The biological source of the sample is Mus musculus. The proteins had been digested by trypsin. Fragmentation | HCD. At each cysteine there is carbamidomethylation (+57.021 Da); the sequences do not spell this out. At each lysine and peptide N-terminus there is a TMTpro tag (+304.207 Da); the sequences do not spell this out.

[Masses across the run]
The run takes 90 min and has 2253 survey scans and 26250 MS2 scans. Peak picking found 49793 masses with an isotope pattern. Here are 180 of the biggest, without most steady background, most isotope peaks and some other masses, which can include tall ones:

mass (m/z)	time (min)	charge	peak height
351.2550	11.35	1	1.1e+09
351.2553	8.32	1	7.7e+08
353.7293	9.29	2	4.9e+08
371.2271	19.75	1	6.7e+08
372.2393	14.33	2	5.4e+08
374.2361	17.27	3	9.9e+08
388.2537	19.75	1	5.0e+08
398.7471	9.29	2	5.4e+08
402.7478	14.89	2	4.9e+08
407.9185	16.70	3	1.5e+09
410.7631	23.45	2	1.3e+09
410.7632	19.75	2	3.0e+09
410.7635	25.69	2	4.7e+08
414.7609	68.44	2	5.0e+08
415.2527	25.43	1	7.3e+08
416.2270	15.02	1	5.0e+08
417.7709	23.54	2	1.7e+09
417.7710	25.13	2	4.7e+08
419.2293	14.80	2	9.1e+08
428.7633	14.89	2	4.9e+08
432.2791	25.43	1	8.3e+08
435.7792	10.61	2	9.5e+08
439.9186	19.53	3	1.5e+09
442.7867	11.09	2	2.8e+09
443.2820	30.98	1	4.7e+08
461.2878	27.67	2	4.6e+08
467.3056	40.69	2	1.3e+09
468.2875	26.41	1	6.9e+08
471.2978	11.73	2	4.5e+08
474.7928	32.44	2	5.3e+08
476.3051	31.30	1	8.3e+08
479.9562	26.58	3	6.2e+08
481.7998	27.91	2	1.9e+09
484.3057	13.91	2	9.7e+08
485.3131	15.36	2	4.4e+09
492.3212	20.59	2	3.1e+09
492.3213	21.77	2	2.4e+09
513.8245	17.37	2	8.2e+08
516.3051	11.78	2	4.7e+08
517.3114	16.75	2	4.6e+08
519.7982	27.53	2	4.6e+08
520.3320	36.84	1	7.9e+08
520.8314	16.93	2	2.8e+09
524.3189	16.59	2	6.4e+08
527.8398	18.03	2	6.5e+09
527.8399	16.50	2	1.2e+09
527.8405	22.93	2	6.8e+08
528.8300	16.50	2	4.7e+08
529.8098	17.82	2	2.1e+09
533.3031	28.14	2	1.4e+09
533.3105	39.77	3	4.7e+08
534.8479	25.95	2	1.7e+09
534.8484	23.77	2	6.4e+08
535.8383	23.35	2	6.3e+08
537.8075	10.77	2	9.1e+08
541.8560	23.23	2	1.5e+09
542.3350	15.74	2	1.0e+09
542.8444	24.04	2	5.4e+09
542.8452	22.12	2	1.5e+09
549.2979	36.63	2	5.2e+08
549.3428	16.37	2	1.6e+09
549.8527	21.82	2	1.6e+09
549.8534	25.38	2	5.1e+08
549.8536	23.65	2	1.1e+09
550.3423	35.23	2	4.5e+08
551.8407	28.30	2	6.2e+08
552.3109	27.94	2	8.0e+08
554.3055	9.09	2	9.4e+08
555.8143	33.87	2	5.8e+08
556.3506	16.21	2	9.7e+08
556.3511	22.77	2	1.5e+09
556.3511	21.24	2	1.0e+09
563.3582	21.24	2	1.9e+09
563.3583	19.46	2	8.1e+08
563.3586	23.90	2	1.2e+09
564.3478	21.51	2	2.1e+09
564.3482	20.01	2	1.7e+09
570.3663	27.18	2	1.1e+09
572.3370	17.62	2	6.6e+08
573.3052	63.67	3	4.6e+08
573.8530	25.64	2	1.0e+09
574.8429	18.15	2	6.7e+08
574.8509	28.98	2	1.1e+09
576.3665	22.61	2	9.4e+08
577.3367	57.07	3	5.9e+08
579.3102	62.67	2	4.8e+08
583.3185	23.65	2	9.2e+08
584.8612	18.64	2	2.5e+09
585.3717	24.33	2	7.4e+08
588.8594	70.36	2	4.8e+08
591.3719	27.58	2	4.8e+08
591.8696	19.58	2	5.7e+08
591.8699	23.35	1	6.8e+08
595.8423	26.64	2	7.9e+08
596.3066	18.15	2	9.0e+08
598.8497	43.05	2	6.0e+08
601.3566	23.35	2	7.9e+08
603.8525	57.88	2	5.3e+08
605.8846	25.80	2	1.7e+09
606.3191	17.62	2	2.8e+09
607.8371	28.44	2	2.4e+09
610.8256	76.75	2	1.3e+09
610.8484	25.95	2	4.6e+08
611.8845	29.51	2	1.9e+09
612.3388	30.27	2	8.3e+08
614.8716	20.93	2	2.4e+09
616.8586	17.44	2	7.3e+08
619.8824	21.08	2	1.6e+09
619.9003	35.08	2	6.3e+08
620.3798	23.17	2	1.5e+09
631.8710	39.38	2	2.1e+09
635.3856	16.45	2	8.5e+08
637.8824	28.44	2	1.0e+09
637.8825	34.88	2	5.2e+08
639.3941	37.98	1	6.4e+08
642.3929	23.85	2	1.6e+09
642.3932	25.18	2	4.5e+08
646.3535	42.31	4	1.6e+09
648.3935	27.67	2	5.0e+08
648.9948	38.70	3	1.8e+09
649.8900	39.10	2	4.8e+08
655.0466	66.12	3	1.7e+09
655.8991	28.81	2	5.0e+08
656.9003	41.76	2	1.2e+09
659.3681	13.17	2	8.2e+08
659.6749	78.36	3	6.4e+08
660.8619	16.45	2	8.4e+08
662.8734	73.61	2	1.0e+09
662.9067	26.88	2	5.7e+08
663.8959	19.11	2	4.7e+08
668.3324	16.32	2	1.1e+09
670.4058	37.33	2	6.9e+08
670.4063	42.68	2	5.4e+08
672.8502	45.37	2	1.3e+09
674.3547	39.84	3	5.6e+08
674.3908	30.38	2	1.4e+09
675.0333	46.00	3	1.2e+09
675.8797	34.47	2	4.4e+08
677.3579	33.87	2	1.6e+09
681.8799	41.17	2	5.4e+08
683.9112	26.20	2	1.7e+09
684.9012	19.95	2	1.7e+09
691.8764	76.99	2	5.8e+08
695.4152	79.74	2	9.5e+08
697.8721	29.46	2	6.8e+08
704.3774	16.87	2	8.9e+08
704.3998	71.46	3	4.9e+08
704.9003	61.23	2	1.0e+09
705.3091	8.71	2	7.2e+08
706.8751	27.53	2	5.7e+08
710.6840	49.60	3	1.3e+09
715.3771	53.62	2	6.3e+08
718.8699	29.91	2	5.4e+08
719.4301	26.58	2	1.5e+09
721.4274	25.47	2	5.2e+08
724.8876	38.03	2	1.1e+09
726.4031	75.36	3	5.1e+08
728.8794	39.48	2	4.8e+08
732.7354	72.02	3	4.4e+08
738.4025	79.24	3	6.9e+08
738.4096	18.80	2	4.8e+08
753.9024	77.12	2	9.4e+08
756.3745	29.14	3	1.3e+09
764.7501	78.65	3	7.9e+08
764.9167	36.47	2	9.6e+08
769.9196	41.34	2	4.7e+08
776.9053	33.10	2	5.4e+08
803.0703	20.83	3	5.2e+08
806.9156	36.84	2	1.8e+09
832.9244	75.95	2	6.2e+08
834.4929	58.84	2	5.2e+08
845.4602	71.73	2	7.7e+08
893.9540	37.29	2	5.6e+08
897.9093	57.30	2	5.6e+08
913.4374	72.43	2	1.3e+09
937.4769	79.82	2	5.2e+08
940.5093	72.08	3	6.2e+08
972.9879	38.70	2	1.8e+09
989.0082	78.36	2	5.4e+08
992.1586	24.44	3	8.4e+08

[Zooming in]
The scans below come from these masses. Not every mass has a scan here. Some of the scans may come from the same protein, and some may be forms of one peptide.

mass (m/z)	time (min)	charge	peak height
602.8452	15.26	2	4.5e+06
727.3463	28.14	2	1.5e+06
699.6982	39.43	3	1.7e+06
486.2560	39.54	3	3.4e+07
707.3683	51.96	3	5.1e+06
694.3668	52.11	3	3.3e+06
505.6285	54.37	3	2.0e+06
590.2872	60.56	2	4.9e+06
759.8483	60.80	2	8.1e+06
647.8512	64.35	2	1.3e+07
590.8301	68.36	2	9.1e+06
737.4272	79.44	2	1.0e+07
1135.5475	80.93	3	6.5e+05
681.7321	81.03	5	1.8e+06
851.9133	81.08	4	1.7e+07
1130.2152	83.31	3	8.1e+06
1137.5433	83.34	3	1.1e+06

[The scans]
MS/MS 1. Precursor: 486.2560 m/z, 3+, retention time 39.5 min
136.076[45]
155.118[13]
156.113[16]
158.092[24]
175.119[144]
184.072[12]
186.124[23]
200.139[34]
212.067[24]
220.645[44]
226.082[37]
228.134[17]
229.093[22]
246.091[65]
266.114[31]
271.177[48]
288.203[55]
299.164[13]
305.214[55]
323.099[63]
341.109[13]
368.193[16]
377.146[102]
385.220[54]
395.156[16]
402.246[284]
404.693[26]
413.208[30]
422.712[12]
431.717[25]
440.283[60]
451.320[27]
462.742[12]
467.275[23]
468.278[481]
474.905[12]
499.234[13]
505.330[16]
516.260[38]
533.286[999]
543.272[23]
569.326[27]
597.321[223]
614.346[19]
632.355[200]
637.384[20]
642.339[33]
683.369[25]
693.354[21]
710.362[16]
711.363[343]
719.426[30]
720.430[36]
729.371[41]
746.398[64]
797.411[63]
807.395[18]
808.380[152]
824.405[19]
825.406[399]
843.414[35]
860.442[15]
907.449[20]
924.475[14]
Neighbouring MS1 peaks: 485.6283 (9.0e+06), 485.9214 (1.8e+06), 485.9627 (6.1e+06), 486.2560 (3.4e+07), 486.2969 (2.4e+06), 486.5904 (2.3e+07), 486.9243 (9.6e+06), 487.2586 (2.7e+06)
Peak identities: 136.076 -> imm. Y; 158.092 -> y1-NH3+; 175.119 -> y1+; 200.139 -> int(NI-CO); 228.134 -> int(NI); 229.093 -> int(NN); 246.091 -> int(MN); 271.177 -> y2-NH3+; 288.203 -> y2+; 305.214 -> cleaved tag; 385.220 -> y3-NH3+; 402.246 -> y3+; 440.283 -> a1+; 468.278 -> b1+; 516.260 -> y4-NH3+; 533.286 -> y4+; 569.326 -> a2+; 597.321 -> b2+; 632.355 -> y5+; 683.369 -> a3+; 693.354 -> b3-H2O+; 711.363 -> b3+; 729.371 -> y6-NH3+; 746.398 -> y6+; 797.411 -> a4+; 807.395 -> b4-H2O+; 808.380 -> b4-NH3+; 825.406 -> b4+; 843.414 -> y7-NH3+; 860.442 -> y7+; 907.449 -> b5-NH3+; 924.475 -> b5+
Suggested sequence: YENNVMNIR
Chance of being right: 0.99

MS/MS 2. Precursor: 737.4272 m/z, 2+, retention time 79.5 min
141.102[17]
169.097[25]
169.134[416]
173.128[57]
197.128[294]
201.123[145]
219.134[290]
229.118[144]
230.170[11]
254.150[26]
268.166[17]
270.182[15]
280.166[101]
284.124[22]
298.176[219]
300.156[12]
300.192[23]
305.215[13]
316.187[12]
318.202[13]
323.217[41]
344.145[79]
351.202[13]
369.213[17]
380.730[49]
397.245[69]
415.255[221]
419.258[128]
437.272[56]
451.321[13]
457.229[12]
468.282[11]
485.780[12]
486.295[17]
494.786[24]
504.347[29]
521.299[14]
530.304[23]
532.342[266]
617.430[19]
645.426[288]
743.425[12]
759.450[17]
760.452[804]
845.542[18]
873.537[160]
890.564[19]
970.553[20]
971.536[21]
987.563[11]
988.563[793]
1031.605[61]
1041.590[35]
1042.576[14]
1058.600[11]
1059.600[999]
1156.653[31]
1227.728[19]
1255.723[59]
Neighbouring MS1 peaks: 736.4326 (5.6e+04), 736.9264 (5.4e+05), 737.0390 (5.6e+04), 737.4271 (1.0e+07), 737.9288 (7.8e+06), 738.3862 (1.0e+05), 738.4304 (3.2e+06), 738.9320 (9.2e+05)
Peak identities: 141.102 -> int(AP-CO); 169.097 -> int(AP); 169.134 -> int(PV-CO); 197.128 -> int(PV); 201.123 -> y2-H2O+; 219.134 -> y2+; 229.118 -> int(LD); 268.166 -> int(APV); 280.166 -> int(PVT-H2O); 284.124 -> int(DAP); 298.176 -> int(PVT); 300.156 -> int(IDA); 300.192 -> y3-H2O+; 305.215 -> cleaved tag; 318.202 -> y3+; 344.145 -> int(DID); 369.213 -> int(APVT); 397.245 -> y4-H2O+; 415.255 -> y4+; 419.258 -> b1+; 457.229 -> int(LDID); 468.282 -> y5-H2O+; 486.295 -> y5+; 504.347 -> a2+; 532.342 -> b2+; 617.430 -> a3+; 645.426 -> b3+; 743.425 -> b4-NH3+; 760.452 -> b4+; 845.542 -> a5+; 873.537 -> b5+; 970.553 -> b6-H2O+; 971.536 -> b6-NH3+; 988.563 -> b6+; 1031.605 -> a7+; 1041.590 -> b7-H2O+; 1042.576 -> b7-NH3+; 1059.600 -> b7+; 1156.653 -> b8+; 1227.728 -> a9+; 1255.723 -> b9+
Suggested sequence: NLLDIDAPVTV
Chance of being right: 0.99

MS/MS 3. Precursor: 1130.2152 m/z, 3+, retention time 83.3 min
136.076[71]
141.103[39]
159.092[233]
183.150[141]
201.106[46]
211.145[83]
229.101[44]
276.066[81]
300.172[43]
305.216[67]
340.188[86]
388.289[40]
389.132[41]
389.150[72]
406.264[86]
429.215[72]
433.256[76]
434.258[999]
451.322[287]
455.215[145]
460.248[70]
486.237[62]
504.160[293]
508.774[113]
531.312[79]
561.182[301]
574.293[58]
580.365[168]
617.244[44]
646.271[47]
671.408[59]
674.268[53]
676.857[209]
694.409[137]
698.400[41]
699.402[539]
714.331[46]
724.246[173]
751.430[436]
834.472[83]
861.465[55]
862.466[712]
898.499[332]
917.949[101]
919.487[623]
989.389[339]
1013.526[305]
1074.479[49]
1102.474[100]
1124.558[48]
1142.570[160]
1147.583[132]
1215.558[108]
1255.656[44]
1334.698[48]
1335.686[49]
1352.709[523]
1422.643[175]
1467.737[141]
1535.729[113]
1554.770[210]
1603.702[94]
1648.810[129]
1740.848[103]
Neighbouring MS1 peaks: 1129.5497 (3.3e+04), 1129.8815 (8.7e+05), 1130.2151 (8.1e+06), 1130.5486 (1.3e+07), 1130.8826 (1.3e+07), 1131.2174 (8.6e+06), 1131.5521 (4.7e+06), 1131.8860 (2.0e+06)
Peak identities: 136.076 -> imm. Y; 159.092 -> imm. W; 183.150 -> int(PL-CO); 201.106 -> int(PM-CO); 211.145 -> int(PL); 229.101 -> int(PM); 276.066 -> int(CD); 300.172 -> int(LW); 305.216 -> cleaved tag; 340.188 -> int(PLE); 389.132 -> int(PMC); 389.150 -> int(CDI); 406.264 -> a1+; 429.215 -> int(PPAY); 434.258 -> b1+; 451.322 -> y1+; 455.215 -> int(DPLE); 486.237 -> int(PPAYG); 504.160 -> int(PMCD); 531.312 -> b2+; 580.365 -> y2+; 617.244 -> int(PMCDI); 671.408 -> a4+; 676.857 -> y9++; 694.409 -> y3+; 699.402 -> b4+; 751.430 -> y4+; 834.472 -> a5+; 862.466 -> b5+; 898.499 -> y5+; 919.487 -> b6+; 1013.526 -> y6+; 1142.570 -> y7+; 1147.583 -> b8+; 1255.656 -> y8+; 1334.698 -> y9-H2O+; 1335.686 -> y9-NH3+; 1352.709 -> y9+; 1422.643 -> b10+; 1467.737 -> y10+; 1535.729 -> b11+; 1554.770 -> y11+; 1648.810 -> b12+; 1740.848 -> y12+
Suggested sequence: EPPAYGPMCDILWSDPLEDFGNEK
Chance of being right: 0.99

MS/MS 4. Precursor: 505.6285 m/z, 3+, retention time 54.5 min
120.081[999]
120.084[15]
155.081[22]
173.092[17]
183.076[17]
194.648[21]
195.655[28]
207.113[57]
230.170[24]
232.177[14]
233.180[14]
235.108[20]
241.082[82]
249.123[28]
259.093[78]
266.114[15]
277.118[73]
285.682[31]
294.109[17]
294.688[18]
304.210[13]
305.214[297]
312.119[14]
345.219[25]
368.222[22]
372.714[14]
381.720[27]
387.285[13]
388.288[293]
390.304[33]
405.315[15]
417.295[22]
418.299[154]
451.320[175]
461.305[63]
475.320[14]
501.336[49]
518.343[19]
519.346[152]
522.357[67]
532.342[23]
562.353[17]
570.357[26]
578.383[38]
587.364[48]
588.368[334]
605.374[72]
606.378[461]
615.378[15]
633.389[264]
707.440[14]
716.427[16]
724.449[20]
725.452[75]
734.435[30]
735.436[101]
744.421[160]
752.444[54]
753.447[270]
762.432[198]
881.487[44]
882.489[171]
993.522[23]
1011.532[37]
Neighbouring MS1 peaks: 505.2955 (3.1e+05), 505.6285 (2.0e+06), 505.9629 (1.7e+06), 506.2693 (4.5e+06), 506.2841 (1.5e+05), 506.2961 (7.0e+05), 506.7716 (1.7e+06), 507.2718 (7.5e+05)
Peak identities: 120.081 -> imm. F; 155.081 -> int(E(-h2o)A-CO); 183.076 -> int(E(-h2o)A); 207.113 -> int(SF-CO); 235.108 -> int(SF); 241.082 -> int(EE(-h2o)); 249.123 -> int(FE-CO); 277.118 -> int(FE); 294.109 -> int(EE(-h2o)A-H2O); 305.214 -> cleaved tag; 312.119 -> int(EE(-h2o)A); 372.714 -> y4-H2O++; 381.720 -> y4++; 390.304 -> a1+; 418.299 -> b1+; 451.320 -> y1+; 501.336 -> b2-H2O+; 519.346 -> b2+; 522.357 -> y2+; 578.383 -> a3+; 588.368 -> b3-H2O+; 606.378 -> b3+; 615.378 -> y3-H2O+; 633.389 -> y3+; 725.452 -> a4+; 735.436 -> b4-H2O+; 744.421 -> y4-H2O+; 753.447 -> b4+; 762.432 -> y4+; 882.489 -> b5+; 993.522 -> b6+
Suggested sequence: ITSFEE(-h2o)AK
Chance of being right: 0.90

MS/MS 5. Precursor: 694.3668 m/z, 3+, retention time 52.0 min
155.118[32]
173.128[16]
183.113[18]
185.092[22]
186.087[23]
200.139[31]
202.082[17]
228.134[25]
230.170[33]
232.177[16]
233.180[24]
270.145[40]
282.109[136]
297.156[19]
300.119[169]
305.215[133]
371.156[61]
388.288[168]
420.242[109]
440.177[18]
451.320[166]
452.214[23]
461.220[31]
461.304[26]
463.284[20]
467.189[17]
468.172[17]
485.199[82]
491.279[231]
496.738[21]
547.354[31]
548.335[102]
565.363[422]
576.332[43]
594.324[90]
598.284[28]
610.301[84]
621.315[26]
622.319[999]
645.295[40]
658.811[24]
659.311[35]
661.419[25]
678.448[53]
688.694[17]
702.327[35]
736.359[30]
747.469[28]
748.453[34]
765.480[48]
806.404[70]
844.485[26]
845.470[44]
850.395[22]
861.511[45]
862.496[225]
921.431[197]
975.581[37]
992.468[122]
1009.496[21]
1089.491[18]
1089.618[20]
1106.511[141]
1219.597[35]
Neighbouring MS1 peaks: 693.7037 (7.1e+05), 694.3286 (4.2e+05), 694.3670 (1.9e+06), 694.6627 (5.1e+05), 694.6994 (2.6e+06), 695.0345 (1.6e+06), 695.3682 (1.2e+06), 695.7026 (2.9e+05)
Peak identities: 185.092 -> int(PS); 186.087 -> int(AN); 200.139 -> int(NL-CO); 228.134 -> int(NL); 282.109 -> int(PSD-H2O); 300.119 -> int(PSD); 305.215 -> cleaved tag; 371.156 -> int(PSDA); 420.242 -> b1+; 451.320 -> y1+; 463.284 -> a2+; 485.199 -> int(PSDAN); 491.279 -> b2+; 547.354 -> y2-H2O+; 548.335 -> y2-NH3+; 565.363 -> y2+; 594.324 -> a3+; 598.284 -> int(PSDANL); 622.319 -> b3+; 661.419 -> y3-NH3+; 678.448 -> y3+; 688.694 -> precursor-NH3+++; 747.469 -> y4-H2O+; 748.453 -> y4-NH3+; 765.480 -> y4+; 806.404 -> b5+; 844.485 -> y5-H2O+; 845.470 -> y5-NH3+; 862.496 -> y5+; 921.431 -> b6+; 975.581 -> y6+; 992.468 -> b7+; 1089.491 -> b8-NH3+; 1089.618 -> y7+; 1106.511 -> b8+; 1219.597 -> b9+
Suggested sequence: DAMPSDANLN(-nh3)SINK
Chance of being right: 0.90

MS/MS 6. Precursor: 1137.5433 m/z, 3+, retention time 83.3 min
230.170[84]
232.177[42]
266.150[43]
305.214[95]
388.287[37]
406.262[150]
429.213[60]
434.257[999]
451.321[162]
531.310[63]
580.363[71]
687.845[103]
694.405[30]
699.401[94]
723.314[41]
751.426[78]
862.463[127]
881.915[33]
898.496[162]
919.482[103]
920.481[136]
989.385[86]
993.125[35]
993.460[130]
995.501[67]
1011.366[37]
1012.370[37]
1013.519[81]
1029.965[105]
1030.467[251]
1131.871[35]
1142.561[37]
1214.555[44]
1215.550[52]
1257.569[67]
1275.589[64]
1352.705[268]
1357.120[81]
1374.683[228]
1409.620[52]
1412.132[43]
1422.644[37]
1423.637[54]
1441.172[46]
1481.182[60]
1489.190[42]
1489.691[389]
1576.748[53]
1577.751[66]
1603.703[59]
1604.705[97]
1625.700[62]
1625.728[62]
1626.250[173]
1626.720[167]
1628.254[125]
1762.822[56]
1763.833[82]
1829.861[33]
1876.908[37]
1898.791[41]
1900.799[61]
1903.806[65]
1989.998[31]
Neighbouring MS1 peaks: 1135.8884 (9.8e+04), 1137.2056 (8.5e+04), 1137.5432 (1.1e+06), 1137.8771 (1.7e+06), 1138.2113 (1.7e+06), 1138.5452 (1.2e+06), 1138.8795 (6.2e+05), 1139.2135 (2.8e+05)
Against scan 3, the neutral mass is about 21.98 Da heavier. The peaks in common include scan 3's y1+, y2+, y3+, y4+, y5+, y6+, y7+ and y9+. Moved by the same mass: scan 3's y11+ to 1576.748, y12+ to 1762.822.
Peak identities: 266.150 -> int(PPA); 305.214 -> cleaved tag; 406.262 -> a1+; 429.213 -> int(PPAY); 434.257 -> b1+; 451.321 -> y1+; 531.310 -> b2+; 580.363 -> y2+; 694.405 -> y3+; 699.401 -> b4+; 751.426 -> y4+; 862.463 -> b5+; 881.915 -> y12++; 898.496 -> y5+; 919.482 -> b6+; 993.125 -> y23+++; 995.501 -> y6-H2O+; 1013.519 -> y6+; 1131.871 -> precursor-NH3+++; 1142.561 -> y7+; 1352.705 -> y9+; 1422.644 -> b10+; 1423.637 -> b10+ iso1; 1489.190 -> y23++; 1576.748 -> y11+; 1577.751 -> y11+ iso1; 1762.822 -> y12+; 1763.833 -> y12+ iso1
Suggested sequence: EPPAYGPMCDILWSDPLEDFGNEK + a sodium ion in place of a proton (+21.982 Da) (site open)
Chance of being right: 0.90

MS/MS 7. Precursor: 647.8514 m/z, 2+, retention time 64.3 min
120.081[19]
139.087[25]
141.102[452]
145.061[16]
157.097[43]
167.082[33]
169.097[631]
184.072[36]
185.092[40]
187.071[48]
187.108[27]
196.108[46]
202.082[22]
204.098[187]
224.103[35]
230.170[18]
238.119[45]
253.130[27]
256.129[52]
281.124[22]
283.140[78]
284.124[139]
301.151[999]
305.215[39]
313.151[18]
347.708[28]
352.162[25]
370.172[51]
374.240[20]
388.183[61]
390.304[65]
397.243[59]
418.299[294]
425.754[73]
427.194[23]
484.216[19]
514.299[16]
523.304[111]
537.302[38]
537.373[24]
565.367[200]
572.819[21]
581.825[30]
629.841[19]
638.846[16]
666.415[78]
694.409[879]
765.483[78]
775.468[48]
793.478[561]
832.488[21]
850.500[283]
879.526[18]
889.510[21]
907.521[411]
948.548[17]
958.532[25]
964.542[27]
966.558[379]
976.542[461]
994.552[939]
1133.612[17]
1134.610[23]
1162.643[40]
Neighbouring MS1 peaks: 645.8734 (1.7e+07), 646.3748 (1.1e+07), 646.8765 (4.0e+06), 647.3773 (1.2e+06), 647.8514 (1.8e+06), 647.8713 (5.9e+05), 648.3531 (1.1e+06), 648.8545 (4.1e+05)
Peak identities: 120.081 -> imm. F; 141.102 -> int(PA-CO); 145.061 -> int(GS); 157.097 -> int(VG); 167.082 -> int(SP-H2O); 169.097 -> int(PA); 184.072 -> int(GGS-H2O); 185.092 -> int(SP); 187.071 -> y2-NH3+; 202.082 -> int(GGS); 204.098 -> y2+; 238.119 -> int(SPA-H2O); 256.129 -> int(SPA); 283.140 -> y3-H2O+; 284.124 -> y3-NH3+; 301.151 -> y3+; 305.215 -> cleaved tag; 313.151 -> int(GSPA); 370.172 -> y4-H2O+; 388.183 -> y4+; 390.304 -> a1+; 418.299 -> b1+; 427.194 -> y5-H2O+; 484.216 -> y6-H2O+; 537.373 -> a2+; 565.367 -> b2+; 638.846 -> precursor-H2O++; 666.415 -> a3+; 694.409 -> b3+; 765.483 -> a4+; 775.468 -> b4-H2O+; 793.478 -> b4+; 832.488 -> b5-H2O+; 850.500 -> b5+; 879.526 -> a6+; 889.510 -> b6-H2O+; 907.521 -> b6+; 966.558 -> a7+; 976.542 -> b7-H2O+; 994.552 -> b7+; 1162.643 -> b9+
Suggested sequence: LFEVGGSPAN
Chance of being right: 0.99

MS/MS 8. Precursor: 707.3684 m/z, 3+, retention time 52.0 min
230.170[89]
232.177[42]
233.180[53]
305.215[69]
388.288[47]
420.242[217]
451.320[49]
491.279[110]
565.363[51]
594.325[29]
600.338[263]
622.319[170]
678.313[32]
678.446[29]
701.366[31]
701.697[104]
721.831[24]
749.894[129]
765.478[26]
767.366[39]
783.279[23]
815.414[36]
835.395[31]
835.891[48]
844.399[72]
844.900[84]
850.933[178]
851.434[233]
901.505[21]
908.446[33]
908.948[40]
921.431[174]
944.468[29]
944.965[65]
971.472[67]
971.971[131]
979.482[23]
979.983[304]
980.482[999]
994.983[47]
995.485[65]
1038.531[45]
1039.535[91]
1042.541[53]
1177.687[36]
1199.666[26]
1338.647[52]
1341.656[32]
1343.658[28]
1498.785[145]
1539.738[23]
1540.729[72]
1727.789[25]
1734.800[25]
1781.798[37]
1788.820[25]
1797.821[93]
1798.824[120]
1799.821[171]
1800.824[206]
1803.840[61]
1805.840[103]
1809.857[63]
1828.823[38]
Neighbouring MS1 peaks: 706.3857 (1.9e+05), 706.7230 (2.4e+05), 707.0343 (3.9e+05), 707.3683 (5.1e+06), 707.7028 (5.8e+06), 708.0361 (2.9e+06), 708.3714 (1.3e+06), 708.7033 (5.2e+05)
Peak identities: no ion series assigned
Suggested sequence: none found

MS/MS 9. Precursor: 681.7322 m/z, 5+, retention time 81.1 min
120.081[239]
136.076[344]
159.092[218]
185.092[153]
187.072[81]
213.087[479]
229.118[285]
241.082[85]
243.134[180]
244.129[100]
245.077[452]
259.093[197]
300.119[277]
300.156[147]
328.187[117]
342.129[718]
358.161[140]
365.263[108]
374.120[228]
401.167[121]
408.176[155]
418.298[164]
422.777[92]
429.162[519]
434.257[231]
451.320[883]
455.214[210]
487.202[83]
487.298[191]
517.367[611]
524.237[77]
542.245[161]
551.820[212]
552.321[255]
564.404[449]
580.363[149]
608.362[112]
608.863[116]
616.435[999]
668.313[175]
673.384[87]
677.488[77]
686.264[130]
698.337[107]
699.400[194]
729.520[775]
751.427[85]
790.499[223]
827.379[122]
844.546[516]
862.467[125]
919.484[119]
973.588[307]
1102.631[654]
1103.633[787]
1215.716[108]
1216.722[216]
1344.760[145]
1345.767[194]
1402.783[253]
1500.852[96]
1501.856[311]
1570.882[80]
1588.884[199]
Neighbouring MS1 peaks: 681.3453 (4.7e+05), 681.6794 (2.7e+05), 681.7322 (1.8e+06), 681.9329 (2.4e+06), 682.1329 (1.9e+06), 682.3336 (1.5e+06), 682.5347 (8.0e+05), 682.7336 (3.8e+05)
Against scan 3, the neutral mass is about 16.00 Da heavier. Shared peaks include scan 3's b1+, b4+, b5+, b6+, y1+, y2+ and y4+.
Peak identities: 120.081 -> imm. F; 136.076 -> imm. Y; 159.092 -> imm. W; 434.257 -> b1+; 451.320 -> y1+; 580.363 -> y2+; 699.400 -> b4+; 751.427 -> y4+; 862.467 -> b5+; 919.484 -> b6+
Suggested sequence: EPPAYGPM(ox)CDILWSDPLEDFGNEK
Chance of being right: 0.90

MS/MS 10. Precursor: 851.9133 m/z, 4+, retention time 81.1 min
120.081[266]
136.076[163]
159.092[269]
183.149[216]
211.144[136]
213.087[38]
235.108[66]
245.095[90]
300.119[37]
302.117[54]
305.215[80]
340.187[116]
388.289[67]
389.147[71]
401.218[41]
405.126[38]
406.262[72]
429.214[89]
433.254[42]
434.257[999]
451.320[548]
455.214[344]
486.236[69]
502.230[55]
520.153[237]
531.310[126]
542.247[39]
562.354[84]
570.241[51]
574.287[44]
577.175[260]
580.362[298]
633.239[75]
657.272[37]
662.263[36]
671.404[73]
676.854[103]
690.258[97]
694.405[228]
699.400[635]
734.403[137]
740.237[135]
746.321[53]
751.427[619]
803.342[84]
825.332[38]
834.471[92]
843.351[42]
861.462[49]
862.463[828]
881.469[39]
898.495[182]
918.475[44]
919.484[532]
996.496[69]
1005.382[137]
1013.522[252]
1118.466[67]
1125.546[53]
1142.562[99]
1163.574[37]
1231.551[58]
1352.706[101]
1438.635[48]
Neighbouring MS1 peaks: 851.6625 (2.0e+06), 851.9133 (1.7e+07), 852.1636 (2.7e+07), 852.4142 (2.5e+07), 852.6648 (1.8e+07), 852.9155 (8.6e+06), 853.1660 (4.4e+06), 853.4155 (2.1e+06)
Same neutral mass as scan 9, in a different charge state and at about the same time. Shared peaks include that scan's b1+, b4+, b5+, b6+, y1+, y2+ and y4+.
Peak identities: 120.081 -> imm. F; 136.076 -> imm. Y; 159.092 -> imm. W; 183.149 -> int(PL-CO); 211.144 -> int(PL); 213.087 -> int(DP); 235.108 -> int(AY); 245.095 -> int(PM(ox)); 300.119 -> int(SDP); 302.117 -> int(GPM(ox)); 305.215 -> cleaved tag; 340.187 -> int(PLE); 389.147 -> int(CDI); 405.126 -> int(PM(ox)C); 406.262 -> a1+; 429.214 -> int(PPAY); 434.257 -> b1+; 451.320 -> y1+; 455.214 -> int(DPLE); 486.236 -> int(PPAYG); 502.230 -> int(CDIL); 520.153 -> int(PM(ox)CD); 531.310 -> b2+; 562.354 -> y2-H2O+; 580.362 -> y2+; 633.239 -> int(PM(ox)CDI); 671.404 -> a4+; 676.854 -> y9++; 694.405 -> y3+; 699.400 -> b4+; 734.403 -> y4-NH3+; 746.321 -> int(PM(ox)CDIL); 751.427 -> y4+; 834.471 -> a5+; 862.463 -> b5+; 881.469 -> y5-NH3+; 898.495 -> y5+; 919.484 -> b6+; 996.496 -> y6-NH3+; 1013.522 -> y6+; 1125.546 -> y7-NH3+; 1142.562 -> y7+; 1163.574 -> b8+; 1352.706 -> y9+; 1438.635 -> b10+
Suggested sequence: EPPAYGPM(ox)CDILWSDPLEDFGNEK
Chance of being right: 0.99

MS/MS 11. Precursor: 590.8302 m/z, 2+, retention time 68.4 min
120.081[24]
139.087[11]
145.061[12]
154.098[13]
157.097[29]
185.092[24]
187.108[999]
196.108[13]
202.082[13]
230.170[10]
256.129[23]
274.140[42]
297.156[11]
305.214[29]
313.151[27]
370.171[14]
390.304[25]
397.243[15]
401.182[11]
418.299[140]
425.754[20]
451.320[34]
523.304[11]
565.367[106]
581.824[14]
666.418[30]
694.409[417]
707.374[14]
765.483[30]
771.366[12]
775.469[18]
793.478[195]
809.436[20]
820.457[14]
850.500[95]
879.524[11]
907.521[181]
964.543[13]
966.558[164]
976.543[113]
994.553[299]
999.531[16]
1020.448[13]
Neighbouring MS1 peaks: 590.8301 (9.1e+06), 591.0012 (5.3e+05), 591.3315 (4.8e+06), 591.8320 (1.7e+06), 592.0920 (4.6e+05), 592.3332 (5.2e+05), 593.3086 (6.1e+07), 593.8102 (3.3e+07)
Relative to scan 7, this peptide measures about 114.04 Da lighter. Recurring here: that scan's b1+, b2+, b3+, b4+, b5+, b6+ and b7+. Moved by the same mass: scan 7's y3+ to 187.108 (y2+ here), y4+ to 274.140 (y3+ here).
Peak identities: 120.081 -> imm. F; 145.061 -> int(GS); 157.097 -> int(VG); 185.092 -> int(SP); 187.108 -> y2+; 202.082 -> int(GGS); 256.129 -> y3-H2O+; 274.140 -> y3+; 305.214 -> cleaved tag; 313.151 -> y4-H2O+; 370.171 -> y5-H2O+; 390.304 -> a1+; 418.299 -> b1+; 565.367 -> b2+; 581.824 -> precursor-H2O++; 666.418 -> a3+; 694.409 -> b3+; 765.483 -> a4+; 775.469 -> b4-H2O+; 793.478 -> b4+; 850.500 -> b5+; 879.524 -> a6+; 907.521 -> b6+; 966.558 -> a7+; 976.543 -> b7-H2O+; 994.553 -> b7+
Suggested sequence: LFEVGGSPA
Chance of being right: 0.99

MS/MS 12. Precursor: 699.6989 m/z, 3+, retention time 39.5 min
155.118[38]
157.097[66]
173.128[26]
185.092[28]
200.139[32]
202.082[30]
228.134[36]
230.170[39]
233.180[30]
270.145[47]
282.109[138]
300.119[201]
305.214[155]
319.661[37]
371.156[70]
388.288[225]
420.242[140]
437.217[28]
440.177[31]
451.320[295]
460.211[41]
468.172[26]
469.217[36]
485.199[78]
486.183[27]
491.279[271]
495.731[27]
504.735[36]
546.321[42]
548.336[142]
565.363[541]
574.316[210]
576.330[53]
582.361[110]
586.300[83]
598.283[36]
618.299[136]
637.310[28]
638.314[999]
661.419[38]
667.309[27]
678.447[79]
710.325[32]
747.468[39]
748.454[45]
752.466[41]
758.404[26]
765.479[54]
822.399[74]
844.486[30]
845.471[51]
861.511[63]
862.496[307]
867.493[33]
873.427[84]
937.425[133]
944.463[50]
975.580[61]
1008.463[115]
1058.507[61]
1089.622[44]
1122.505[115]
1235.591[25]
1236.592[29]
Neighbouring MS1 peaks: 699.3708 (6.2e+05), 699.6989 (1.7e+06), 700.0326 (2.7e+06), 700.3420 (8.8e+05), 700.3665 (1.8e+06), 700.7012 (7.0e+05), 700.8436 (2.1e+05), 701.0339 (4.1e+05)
Against scan 5, the neutral mass is about 16.00 Da heavier. Shared peaks include scan 5's b2+, y1+, y2+, y3+, y4+, y5+, y6+ and y7+. Moved by the same mass: that scan's b3+ to 638.314, b5+ to 822.399, b6+ to 937.425, b7+ to 1008.463, b8+ to 1122.505.
Peak identities: 157.097 -> int(PS-CO); 185.092 -> int(PS); 200.139 -> int(NL-CO); 228.134 -> int(NL); 282.109 -> int(PSD-H2O); 300.119 -> int(PSD); 305.214 -> cleaved tag; 371.156 -> int(PSDA); 420.242 -> b1+; 451.320 -> y1+; 485.199 -> int(PSDAN); 491.279 -> b2+; 548.336 -> y2-NH3+; 565.363 -> y2+; 574.316 -> b3-CH4SO+; 598.283 -> int(PSDANL); 638.314 -> b3+; 661.419 -> y3-NH3+; 678.447 -> y3+; 747.468 -> y4-H2O+; 748.454 -> y4-NH3+; 758.404 -> b5-CH4SO+; 765.479 -> y4+; 822.399 -> b5+; 844.486 -> y5-H2O+; 845.471 -> y5-NH3+; 862.496 -> y5+; 873.427 -> b6-CH4SO+; 937.425 -> b6+; 944.463 -> b7-CH4SO+; 975.580 -> y6+; 1008.463 -> b7+; 1058.507 -> b8-CH4SO+; 1089.622 -> y7+; 1122.505 -> b8+; 1235.591 -> b9+; 1236.592 -> b9+ iso1
Suggested sequence: DAM(ox)PSDANLN(-nh3)SINK
Chance of being right: 0.90

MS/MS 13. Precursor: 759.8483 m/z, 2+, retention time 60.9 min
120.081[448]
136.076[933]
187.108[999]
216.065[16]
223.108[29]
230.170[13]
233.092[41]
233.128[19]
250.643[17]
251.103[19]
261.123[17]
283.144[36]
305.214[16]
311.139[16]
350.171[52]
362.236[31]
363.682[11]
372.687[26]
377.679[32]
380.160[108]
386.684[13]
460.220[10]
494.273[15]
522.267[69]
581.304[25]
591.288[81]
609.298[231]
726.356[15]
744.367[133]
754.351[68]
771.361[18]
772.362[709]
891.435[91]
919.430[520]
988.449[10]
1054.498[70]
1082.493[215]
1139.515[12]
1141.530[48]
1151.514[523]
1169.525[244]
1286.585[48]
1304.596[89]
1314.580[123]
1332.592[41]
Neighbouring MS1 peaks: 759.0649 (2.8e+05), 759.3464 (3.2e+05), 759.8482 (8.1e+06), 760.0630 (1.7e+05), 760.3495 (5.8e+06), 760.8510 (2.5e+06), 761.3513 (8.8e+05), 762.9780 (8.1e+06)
Peak identities: 120.081 -> imm. F; 136.076 -> imm. Y; 187.108 -> y2+; 223.108 -> int(SY-CO); 233.092 -> int(SY-H2O); 233.128 -> int(YP-CO); 251.103 -> int(SY); 261.123 -> int(YP); 283.144 -> int(YF-CO); 305.214 -> cleaved tag; 311.139 -> int(YF); 350.171 -> y3+; 362.236 -> b1+; 494.273 -> a2+; 522.267 -> b2+; 581.304 -> a3+; 591.288 -> b3-H2O+; 609.298 -> b3+; 744.367 -> a4+; 754.351 -> b4-H2O+; 772.362 -> b4+; 891.435 -> a5+; 919.430 -> b5+; 1054.498 -> a6+; 1082.493 -> b6+; 1141.530 -> a7+; 1151.514 -> b7-H2O+; 1169.525 -> b7+; 1304.596 -> a8+; 1314.580 -> b8-H2O+; 1332.592 -> b8+
Suggested sequence: GCSYFYSYPA
Chance of being right: 0.99

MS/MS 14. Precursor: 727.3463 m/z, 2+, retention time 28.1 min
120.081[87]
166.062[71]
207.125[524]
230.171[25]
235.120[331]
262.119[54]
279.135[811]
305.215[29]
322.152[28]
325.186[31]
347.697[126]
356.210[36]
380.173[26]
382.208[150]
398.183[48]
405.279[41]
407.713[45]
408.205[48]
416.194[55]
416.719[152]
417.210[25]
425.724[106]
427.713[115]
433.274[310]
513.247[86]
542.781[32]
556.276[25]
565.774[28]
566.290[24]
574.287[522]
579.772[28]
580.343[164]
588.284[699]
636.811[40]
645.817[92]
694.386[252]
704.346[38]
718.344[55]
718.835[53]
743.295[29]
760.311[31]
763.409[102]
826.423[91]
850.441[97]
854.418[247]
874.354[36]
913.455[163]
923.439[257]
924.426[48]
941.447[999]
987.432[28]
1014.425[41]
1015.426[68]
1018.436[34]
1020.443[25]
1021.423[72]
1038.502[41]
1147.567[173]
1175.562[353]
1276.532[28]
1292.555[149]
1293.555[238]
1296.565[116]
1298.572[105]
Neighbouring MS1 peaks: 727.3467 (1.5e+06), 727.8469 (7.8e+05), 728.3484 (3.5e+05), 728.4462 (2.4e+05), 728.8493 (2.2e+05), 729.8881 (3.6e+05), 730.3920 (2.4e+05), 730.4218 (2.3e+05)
Peak identities: 120.081 -> imm. F; 207.125 -> int(PH-CO); 235.120 -> int(PH); 262.119 -> int(FN); 279.135 -> y2+; 305.215 -> cleaved tag; 322.152 -> int(SPH); 398.183 -> y3-H2O+; 405.279 -> a1+; 416.194 -> y3+; 433.274 -> b1+; 513.247 -> y4+; 579.772 -> b7-NH3++; 580.343 -> b2+; 588.284 -> b7++; 636.811 -> b8++; 694.386 -> b3+; 718.344 -> precursor-H2O++; 718.835 -> precursor-NH3++; 760.311 -> y6+; 826.423 -> a4+; 854.418 -> b4+; 874.354 -> y7+; 913.455 -> a5+; 923.439 -> b5-H2O+; 924.426 -> b5-NH3+; 941.447 -> b5+; 1021.423 -> y8+; 1038.502 -> b6+; 1147.567 -> a7+; 1175.562 -> b7+
Suggested sequence: QFNCSPHPY
Chance of being right: 0.99

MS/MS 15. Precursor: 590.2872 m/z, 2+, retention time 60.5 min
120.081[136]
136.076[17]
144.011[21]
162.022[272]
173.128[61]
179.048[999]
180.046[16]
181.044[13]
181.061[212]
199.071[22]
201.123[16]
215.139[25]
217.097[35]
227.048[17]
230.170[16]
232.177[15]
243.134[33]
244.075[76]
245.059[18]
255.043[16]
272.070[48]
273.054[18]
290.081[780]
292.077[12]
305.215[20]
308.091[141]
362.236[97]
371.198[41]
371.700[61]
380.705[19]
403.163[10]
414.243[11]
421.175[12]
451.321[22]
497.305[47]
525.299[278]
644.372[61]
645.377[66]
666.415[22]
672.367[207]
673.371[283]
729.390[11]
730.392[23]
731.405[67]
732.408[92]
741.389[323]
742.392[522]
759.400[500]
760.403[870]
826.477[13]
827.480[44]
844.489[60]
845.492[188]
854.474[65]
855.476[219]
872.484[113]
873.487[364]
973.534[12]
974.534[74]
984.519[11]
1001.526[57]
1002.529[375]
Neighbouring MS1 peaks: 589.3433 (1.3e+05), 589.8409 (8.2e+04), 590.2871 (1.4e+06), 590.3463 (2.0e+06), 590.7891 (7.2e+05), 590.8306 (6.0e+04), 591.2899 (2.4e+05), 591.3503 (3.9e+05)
Peak identities: 120.081 -> imm. F; 136.076 -> imm. Y; 173.128 -> int(SI-CO); 179.048 -> y1+; 201.123 -> int(SI); 215.139 -> int(IE-CO); 243.134 -> int(IE); 290.081 -> y2-H2O+; 305.215 -> cleaved tag; 308.091 -> y2+; 362.236 -> b1+; 403.163 -> y3-H2O+; 421.175 -> y3+; 497.305 -> a2+; 525.299 -> b2+; 644.372 -> a3+; 672.367 -> b3+; 731.405 -> a4+; 741.389 -> b4-H2O+; 759.400 -> b4+; 844.489 -> a5+; 854.474 -> b5-H2O+; 872.484 -> b5+; 973.534 -> a6+; 1001.526 -> b6+
Suggested sequence: GYFSIEC
Chance of being right: 0.99

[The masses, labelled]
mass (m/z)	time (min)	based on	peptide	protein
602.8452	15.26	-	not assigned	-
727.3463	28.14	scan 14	QFNCSPHPY	Ppp3ca (or a close relative)
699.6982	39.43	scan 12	DAM(ox)PSDANLN(-nh3)SINK	Ppp3ca
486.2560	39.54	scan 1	YENNVMNIR	Ppp3ca (or a close relative)
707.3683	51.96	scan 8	not assigned	-
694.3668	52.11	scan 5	DAMPSDANLN(-nh3)SINK	Ppp3ca
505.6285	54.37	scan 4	ITSFEE(-h2o)AK	Ppp3ca
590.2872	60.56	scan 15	GYFSIEC	Ppp3ca (or a close relative)
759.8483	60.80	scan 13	GCSYFYSYPA	Ppp3ca
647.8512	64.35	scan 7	LFEVGGSPAN	Ppp3ca (or a close relative)
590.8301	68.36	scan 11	LFEVGGSPA	Ppp3ca (or a close relative)
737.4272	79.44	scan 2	NLLDIDAPVTV	Ppp3ca
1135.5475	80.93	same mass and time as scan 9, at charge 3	EPPAYGPM(ox)CDILWSDPLEDFGNEK	Ppp3ca
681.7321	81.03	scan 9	EPPAYGPM(ox)CDILWSDPLEDFGNEK	Ppp3ca
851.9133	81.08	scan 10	EPPAYGPM(ox)CDILWSDPLEDFGNEK	Ppp3ca
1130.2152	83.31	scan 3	EPPAYGPMCDILWSDPLEDFGNEK	Ppp3ca
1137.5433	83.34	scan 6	EPPAYGPMCDILWSDPLEDFGNEK with a sodium ion in place of a proton (+21.982 Da); the site is not settled	Ppp3ca

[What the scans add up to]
- Scans 1, 2, 3, 4, 5, 6, 7, 9, 10, 11, 12, 13, 14 and 15: 10 peptides of Protein phosphatase 3 catalytic subunit alpha (Ppp3ca, P63328). These scans cover residues 77-87, 101-110, 123-129, 220-243, 255-264, 324-341, 467-474 and 488-501 of its 521 residues. 5 of the peptides could also come from a close relative.